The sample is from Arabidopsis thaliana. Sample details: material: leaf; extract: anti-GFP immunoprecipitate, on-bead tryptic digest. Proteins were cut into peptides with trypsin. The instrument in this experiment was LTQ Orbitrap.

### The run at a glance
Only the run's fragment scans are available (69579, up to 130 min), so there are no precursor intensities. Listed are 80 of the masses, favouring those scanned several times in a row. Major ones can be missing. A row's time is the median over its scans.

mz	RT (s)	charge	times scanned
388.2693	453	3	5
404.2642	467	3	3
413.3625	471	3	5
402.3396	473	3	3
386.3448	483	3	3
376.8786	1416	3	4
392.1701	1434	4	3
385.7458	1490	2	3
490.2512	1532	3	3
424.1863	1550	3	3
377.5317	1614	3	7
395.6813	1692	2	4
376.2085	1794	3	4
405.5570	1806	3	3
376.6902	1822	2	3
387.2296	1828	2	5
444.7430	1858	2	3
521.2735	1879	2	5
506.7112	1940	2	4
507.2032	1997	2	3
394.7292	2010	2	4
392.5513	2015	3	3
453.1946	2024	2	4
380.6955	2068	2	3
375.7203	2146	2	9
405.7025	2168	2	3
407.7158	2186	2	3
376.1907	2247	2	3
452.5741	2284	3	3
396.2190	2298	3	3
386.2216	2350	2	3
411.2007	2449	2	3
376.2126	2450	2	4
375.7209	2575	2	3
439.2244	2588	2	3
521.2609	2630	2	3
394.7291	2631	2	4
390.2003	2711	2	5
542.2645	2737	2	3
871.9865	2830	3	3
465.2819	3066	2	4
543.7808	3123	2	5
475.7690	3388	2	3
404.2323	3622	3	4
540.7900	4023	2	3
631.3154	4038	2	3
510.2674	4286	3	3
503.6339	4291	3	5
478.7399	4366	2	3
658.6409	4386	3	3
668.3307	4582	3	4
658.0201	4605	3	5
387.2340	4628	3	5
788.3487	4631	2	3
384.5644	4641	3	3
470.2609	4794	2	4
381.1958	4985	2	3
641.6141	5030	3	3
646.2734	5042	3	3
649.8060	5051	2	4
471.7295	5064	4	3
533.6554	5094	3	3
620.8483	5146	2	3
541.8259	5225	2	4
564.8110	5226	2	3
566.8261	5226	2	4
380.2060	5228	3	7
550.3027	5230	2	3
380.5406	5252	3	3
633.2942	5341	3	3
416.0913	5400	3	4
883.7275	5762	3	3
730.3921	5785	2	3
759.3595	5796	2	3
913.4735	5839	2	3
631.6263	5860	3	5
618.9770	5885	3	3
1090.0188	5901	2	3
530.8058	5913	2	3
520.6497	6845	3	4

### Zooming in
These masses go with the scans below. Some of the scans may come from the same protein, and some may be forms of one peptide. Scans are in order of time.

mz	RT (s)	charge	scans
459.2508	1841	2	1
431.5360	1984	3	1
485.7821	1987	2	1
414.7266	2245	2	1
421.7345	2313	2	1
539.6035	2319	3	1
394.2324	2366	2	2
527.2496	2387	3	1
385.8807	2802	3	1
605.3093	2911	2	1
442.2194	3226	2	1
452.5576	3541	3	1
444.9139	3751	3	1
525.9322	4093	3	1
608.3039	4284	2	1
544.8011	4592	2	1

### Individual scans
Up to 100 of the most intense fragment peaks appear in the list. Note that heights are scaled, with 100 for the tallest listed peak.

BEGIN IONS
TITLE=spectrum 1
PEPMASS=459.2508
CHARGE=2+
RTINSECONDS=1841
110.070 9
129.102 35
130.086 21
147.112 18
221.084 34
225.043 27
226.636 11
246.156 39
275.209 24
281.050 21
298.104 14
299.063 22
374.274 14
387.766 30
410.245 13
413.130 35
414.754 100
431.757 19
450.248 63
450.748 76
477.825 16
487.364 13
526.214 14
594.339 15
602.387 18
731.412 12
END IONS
Peptide: EGEDLVKK
P(correct): 99%
From: Phototropin-1 (PHOT1, O48963)
Fragment matches: 450.248: p-H2O 2+ | 413.130: b4-H2O | 129.102: y1-H2O | 275.209: y2 | 130.086: y1-NH3 | 147.112: y1 | 602.387: y5 | 298.104: b3-H2O | 374.274: y3 | 526.214: b5-H2O | 487.364: y4

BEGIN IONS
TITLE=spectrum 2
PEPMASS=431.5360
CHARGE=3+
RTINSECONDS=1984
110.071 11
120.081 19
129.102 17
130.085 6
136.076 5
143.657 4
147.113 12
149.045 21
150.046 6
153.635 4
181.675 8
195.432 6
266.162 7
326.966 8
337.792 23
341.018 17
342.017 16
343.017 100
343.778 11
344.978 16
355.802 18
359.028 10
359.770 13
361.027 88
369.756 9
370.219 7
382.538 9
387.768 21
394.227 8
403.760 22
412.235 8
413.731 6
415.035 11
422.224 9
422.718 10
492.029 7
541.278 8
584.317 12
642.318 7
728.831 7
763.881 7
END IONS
Peptide: KDMEFTEQHK
P(correct): 85%
From: Coproporphyrinogen-III oxidase 1, chloroplastic (CPX1, Q9LR75)
Fragment matches: 120.081: Imm-F | 129.102: y1-H2O | 147.113: y1 | 110.071: Imm-H | 541.278: y4 | 412.235: y3 | 266.162: y2-H2O | 642.318: y5 | 130.085: y1-NH3

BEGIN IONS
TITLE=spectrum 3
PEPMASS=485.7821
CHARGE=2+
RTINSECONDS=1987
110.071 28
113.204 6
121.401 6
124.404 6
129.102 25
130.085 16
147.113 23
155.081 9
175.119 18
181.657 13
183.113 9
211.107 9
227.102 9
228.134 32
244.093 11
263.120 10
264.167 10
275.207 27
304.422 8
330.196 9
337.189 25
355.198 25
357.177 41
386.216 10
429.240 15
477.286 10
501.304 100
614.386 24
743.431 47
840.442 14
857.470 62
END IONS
Peptide: INEIPEKK
P(correct): 99%
From: Phototropin-1 (PHOT1, O48963)
Fragment matches: 501.304: y4 | 857.470: y7 | 743.431: y6 | 357.177: b3 | 228.134: b2 | 275.207: y2 | 355.198: int(PEK) | 337.189: int(PEK-H2O) | 129.102: y1-H2O | 614.386: y5 | 147.113: y1 | 130.085: y1-NH3 | 429.240: y7 2+ | 840.442: y7-NH3 | 244.093: int(NE) | 211.107: b2-NH3 | 227.102: int(PE)

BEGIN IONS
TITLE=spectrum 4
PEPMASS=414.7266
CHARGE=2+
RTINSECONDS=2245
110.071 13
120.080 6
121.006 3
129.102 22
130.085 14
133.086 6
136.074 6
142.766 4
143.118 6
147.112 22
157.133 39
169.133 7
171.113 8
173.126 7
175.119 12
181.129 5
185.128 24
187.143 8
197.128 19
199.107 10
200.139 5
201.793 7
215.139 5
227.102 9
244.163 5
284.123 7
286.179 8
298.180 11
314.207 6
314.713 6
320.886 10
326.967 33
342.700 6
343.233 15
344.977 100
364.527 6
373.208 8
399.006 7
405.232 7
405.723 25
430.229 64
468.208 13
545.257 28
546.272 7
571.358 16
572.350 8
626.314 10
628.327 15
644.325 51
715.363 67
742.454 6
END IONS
Peptide: IAVDGPEK
P(correct): 99%
From: Protein REDUCED CHLOROPLAST COVERAGE 2 (REC2, F4JKH6)
Fragment matches: 715.363: y7 | 430.229: y4 | 644.325: y6 | 157.133: a2 | 545.257: y5 | 405.723: p-H2O 2+ | 185.128: b2 | 147.112: y1 | 129.102: y1-H2O | 130.085: y1-NH3 | 199.107: int(PE-CO) | 626.314: y6-H2O | 227.102: int(PE) | 373.208: y3 | 171.113: int(AV) | 284.123: int(GPE) | 143.118: int(AV-CO)

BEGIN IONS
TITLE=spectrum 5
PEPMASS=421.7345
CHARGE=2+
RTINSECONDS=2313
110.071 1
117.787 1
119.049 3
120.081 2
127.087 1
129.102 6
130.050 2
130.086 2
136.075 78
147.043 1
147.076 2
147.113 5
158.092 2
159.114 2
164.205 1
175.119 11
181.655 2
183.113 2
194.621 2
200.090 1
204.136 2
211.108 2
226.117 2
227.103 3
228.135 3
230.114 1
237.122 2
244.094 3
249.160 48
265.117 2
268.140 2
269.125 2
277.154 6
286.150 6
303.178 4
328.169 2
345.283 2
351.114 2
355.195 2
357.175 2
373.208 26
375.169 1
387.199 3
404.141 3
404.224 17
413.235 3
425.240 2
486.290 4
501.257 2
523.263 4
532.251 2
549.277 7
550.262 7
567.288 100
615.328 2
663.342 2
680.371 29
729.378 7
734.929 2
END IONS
Relative to scan 3, the neutral mass is about 128.10 Da lighter. Recurring here: that scan's b2, b3 and y1. Shifted by that mass: scan 3's y4 to 373.208 (y3 here), y5 to 486.290 (y4 here), y6 to 615.328 (y5 here), y7 to 729.378 (y6 here).
Peptide: INEIPEK
P(correct): 90%
From: Phototropin-1 (PHOT1, O48963)
Fragment matches: 373.208: y3 | 729.378: y6 | 129.102: y1-H2O | 147.113: y1 | 486.290: y4 | 228.135: b2 | 130.086: y1-NH3 | 615.328: y5 | 355.195: y3-H2O | 357.175: b3 | 211.108: b2-NH3

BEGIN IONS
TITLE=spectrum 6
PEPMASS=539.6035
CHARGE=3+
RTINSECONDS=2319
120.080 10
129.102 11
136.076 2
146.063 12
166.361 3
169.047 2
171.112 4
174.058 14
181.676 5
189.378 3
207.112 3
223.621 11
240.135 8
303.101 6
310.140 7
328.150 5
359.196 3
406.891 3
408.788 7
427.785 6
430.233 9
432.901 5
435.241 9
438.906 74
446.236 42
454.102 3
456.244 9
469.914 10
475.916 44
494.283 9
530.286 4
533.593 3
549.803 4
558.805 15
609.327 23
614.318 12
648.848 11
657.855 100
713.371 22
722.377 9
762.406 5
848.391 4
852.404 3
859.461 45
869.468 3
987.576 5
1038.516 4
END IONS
Peptide: (ac)-MEPTEKPSTKPSSR
P(correct): 99%
From: Phototropin-1 (PHOT1, O48963)
Fragment matches: 657.855: y12 2+ | 438.906: y12 3+ | 859.461: y8 | 446.236: y4 | 609.327: y11 2+ | 713.371: y13-H2O 2+ | 558.805: y10 2+ | 174.058: b1 | 146.063: a1 | 648.848: y12-H2O 2+ | 223.621: y4 2+ | 456.244: int(PTEK) | 430.233: y8 2+ | 494.283: y9 2+ | 722.377: y13 2+ | 310.140: int(EPT-H2O) | 303.101: b2 | 762.406: y7 | 328.150: int(EPT) | 549.803: y10-H2O 2+ | 533.593: p-H2O 3+

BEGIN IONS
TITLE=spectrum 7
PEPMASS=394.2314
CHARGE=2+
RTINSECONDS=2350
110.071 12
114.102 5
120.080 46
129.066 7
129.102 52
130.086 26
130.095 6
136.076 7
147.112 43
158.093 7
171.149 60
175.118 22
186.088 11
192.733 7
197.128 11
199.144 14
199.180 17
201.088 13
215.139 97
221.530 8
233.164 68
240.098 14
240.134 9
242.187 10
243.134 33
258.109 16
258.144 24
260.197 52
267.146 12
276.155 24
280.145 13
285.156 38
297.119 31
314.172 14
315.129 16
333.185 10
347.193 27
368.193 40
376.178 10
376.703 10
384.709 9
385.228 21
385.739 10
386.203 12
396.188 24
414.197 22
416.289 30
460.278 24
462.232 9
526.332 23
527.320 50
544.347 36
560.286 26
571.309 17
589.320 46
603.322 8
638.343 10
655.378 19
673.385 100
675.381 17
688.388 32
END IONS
Peptide: VVELAEK
P(correct): 99%
From: Protein REDUCED CHLOROPLAST COVERAGE 2 (REC2, F4JKH6)
Fragment matches: 171.149: a2 | 129.102: y1-H2O | 589.320: y5 | 147.112: y1 | 688.388: y6 | 347.193: y3 | 130.086: y1-NH3 | 258.144: y2-H2O | 276.155: y2 | 460.278: y4 | 385.228: p-H2O 2+ | 571.309: y5-H2O | 199.144: b2 | 314.172: int(ELA)

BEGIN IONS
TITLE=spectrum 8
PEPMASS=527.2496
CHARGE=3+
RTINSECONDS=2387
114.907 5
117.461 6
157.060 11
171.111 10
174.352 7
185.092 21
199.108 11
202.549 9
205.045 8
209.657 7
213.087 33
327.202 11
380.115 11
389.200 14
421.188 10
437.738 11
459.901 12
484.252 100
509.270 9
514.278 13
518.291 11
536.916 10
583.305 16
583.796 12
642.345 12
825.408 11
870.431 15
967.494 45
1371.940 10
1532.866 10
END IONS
Peptide: SDPDPTPEVQTHTR
P(correct): 90%
From: cDNA-5-encoded protein (Q38810)
Fragment matches: 484.252: y8 2+ | 967.494: y8 | 213.087: int(DP) | 185.092: int(DP-CO) | 583.305: y10 2+ | 870.431: y7 | 514.278: y4 | 642.345: y5 | 459.901: y12 3+ | 199.108: int(PT)

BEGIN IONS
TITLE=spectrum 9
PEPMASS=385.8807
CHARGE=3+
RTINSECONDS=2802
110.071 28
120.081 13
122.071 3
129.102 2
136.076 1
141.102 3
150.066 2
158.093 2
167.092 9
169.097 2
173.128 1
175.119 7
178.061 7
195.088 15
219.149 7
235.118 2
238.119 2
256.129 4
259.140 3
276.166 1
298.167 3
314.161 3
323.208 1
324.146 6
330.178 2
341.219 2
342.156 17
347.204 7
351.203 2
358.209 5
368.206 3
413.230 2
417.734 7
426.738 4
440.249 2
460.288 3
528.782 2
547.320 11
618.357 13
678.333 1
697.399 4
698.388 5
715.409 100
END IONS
Peptide: VFGHPASIATR
P(correct): 99%
From: Glutathione S-transferase F2 (GSTF2, P46422)
Fragment matches: 715.409: y7 | 110.071: Imm-H | 342.156: int(FGH) | 195.088: int(GH) | 618.357: y6 | 120.081: Imm-F | 547.320: y5 | 167.092: int(GH-CO) | 347.204: y3 | 219.149: a2 | 175.119: y1 | 417.734: y8-H2O 2+ | 698.388: y7-NH3 | 358.209: y7 2+ | 256.129: int(PAS) | 426.738: y8 2+ | 697.399: y7-H2O | 259.140: y2-NH3 | 141.102: int(PA-CO) | 460.288: y4 | 169.097: int(PA) | 330.178: y3-NH3 | 235.118: int(HP) | 528.782: y10 2+ | 158.093: y1-NH3 | 238.119: int(PAS-H2O) | 440.249: int(PASIA) | 276.166: y2 | 678.333: b7-H2O

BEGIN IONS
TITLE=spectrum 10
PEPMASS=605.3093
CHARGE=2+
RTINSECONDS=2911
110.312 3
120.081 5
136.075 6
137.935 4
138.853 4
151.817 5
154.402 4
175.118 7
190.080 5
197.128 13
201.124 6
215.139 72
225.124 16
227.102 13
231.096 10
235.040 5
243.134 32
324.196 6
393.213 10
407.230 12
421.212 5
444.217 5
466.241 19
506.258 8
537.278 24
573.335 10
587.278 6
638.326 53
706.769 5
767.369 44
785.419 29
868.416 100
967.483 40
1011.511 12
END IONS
Peptide: ELVTETAYQR
P(correct): 99%
From: Protein REDUCED CHLOROPLAST COVERAGE 2 (REC2, F4JKH6)
Fragment matches: 868.416: y7 | 215.139: a2 | 638.326: y5 | 767.369: y6 | 967.483: y8 | 243.134: b2 | 537.278: y4 | 466.241: y3 | 225.124: b2-H2O | 231.096: int(TE) | 175.118: y1 | 136.075: Imm-Y | 201.124: int(VT)

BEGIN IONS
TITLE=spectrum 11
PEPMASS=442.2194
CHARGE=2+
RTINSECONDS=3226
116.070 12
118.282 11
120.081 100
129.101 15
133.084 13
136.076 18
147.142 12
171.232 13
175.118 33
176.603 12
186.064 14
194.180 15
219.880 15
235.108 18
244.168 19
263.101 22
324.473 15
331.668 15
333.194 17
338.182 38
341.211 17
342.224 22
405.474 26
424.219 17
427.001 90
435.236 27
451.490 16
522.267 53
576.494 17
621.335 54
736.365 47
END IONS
Peptide: FDVSPYR
P(correct): 99%
From: hypothetical protein (AT9943_LOCUS16259, A0A7G2F2C1)
Fragment matches: 120.081: Imm-F | 621.335: y5 | 522.267: y4 | 736.365: y6 | 338.182: y2 | 175.118: y1 | 435.236: y3 | 263.101: b2 | 235.108: a2 | 136.076: Imm-Y

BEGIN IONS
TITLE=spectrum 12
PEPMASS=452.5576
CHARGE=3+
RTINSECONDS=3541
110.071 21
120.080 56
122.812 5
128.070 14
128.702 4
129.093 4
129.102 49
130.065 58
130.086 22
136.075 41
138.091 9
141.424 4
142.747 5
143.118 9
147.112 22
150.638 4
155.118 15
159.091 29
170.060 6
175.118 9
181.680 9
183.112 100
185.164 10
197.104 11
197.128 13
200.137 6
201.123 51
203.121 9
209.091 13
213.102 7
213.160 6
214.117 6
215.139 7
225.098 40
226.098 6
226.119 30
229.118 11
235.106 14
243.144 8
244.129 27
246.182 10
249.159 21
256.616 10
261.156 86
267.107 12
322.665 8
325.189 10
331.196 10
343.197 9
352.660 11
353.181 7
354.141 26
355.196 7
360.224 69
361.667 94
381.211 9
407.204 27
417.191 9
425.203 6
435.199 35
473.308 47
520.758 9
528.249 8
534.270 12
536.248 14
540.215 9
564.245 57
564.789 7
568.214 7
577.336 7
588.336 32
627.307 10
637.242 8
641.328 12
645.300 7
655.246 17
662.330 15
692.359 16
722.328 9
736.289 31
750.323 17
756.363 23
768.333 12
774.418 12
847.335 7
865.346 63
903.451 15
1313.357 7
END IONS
Peptide: EVSHEWDLVNK
P(correct): 99%
From: Heat shock protein 90-3 (HSP90-3, P51818) (or a close relative)
Fragment matches: 261.156: y2 | 360.224: y3 | 865.346: b7-H2O | 564.245: b5-H2O | 201.123: a2 | 129.102: y1-H2O | 473.308: y4 | 435.199: b4-H2O | 588.336: y5 | 159.091: Imm-W | 244.129: y2-NH3 | 354.141: int(SHE) | 130.086: y1-NH3 | 147.112: y1 | 110.071: Imm-H | 750.323: b6-H2O | 903.451: y7 | 774.418: y6 | 768.333: b6 | 229.118: b2 | 343.197: y3-NH3 | 520.758: y8 2+ | 243.144: y2-H2O | 568.214: int(HEWD)

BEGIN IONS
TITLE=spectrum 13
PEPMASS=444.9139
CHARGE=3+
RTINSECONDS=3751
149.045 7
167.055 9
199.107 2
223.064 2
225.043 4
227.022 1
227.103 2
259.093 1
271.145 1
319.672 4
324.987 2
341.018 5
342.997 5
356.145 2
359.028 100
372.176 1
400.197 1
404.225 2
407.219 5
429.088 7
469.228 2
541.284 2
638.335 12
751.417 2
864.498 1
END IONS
Peptide: LPESLIRYDAR
P(correct): 35%
From: Phototropin-1 (PHOT1, O48963), if the peptide is right
Fragment matches: 407.219: y10 3+

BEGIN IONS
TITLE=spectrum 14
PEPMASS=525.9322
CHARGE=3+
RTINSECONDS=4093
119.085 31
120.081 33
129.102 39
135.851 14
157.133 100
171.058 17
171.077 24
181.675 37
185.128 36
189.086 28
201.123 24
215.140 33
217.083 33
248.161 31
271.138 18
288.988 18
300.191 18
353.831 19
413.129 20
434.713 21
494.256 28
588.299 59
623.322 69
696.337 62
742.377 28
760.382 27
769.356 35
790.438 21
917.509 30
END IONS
Peptide: ALSESTNLHPFMTK
P(correct): 90%
From: Phototropin-1 (PHOT1, O48963)
Fragment matches: 157.133: a2 | 623.322: y5 | 696.337: y12 2+ | 588.299: y10 2+ | 129.102: y1-H2O | 185.128: b2 | 120.081: Imm-F | 217.083: int(SE) | 248.161: y2 | 189.086: int(ST) | 742.377: y6-H2O | 494.256: y8 2+ | 760.382: y6 | 201.123: int(LS) | 171.077: int(ST-H2O)

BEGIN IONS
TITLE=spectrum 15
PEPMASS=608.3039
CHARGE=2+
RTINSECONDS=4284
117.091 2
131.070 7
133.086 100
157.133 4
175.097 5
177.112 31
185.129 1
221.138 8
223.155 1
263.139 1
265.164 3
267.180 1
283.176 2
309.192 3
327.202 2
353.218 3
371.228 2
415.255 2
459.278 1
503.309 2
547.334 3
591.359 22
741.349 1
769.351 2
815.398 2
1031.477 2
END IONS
Peptide: ALSESTNLHPF
P(correct): 60%
From: Phototropin-1 (PHOT1, O48963), if the peptide is right
Fragment matches: 157.133: a2 | 1031.477: y9 | 815.398: y7 | 185.129: b2 | 263.139: y2

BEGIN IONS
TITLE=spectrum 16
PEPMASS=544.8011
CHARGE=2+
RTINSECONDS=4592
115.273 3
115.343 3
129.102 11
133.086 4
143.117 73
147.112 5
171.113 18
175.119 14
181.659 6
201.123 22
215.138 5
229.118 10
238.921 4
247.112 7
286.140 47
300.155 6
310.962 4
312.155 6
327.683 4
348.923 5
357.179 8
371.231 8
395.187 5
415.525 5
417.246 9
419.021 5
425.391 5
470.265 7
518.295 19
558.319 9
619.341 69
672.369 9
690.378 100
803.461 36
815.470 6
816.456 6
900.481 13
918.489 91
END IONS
Peptide: GIDLATTLER
P(correct): 99%
From: Phototropin-1 (PHOT1, O48963) (or a close relative)
Fragment matches: 690.378: y6 | 918.489: y8 | 143.117: a2 | 619.341: y5 | 286.140: b3 | 803.461: y7 | 201.123: int(ID-CO) | 518.295: y4 | 171.113: b2 | 175.119: y1 | 900.481: y8-H2O | 229.118: int(ID) | 417.246: y3 | 470.265: b5 | 300.155: int(DLA) | 215.138: int(TL)

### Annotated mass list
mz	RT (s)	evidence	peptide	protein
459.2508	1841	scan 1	EGEDLVKK	PHOT1
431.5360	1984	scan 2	KDMEFTEQHK	CPX1
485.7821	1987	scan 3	INEIPEKK	PHOT1
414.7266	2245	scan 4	IAVDGPEK	REC2
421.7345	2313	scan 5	INEIPEK	PHOT1
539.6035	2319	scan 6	(ac)-MEPTEKPSTKPSSR	PHOT1
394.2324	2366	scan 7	VVELAEK	REC2
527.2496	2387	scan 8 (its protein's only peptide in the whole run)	SDPDPTPEVQTHTR	cDNA-5-encoded protein (Q38810) (rests on one peptide)
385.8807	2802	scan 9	VFGHPASIATR	GSTF2
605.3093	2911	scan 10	ELVTETAYQR	REC2
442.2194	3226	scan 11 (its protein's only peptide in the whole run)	FDVSPYR	hypothetical protein (A0A7G2F2C1) (rests on one peptide)
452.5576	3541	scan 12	EVSHEWDLVNK	HSP90-3 (or a close relative)
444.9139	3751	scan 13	LPESLIRYDAR (only a guess)	PHOT1, if the peptide is right
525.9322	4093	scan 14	ALSESTNLHPFMTK	PHOT1
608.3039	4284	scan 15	ALSESTNLHPF (uncertain)	PHOT1, if the peptide is right
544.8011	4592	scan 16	GIDLATTLER	PHOT1 (or a close relative)

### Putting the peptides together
- Scans 1, 3, 5, 6, 14 and 16: 6 peptides of Phototropin-1 (PHOT1, O48963). These scans cover residues 1-14, 348-361, 398-405, 463-472 and 596-603 of its 996 residues. 1 of the peptides could also come from a close relative. Scans 13 and 15 may belong here too.
- Scans 4, 7 and 10: 3 peptides of Protein REDUCED CHLOROPLAST COVERAGE 2 (REC2, F4JKH6). These scans cover residues 674-683, 749-755 and 1406-1413 of its 1819 residues.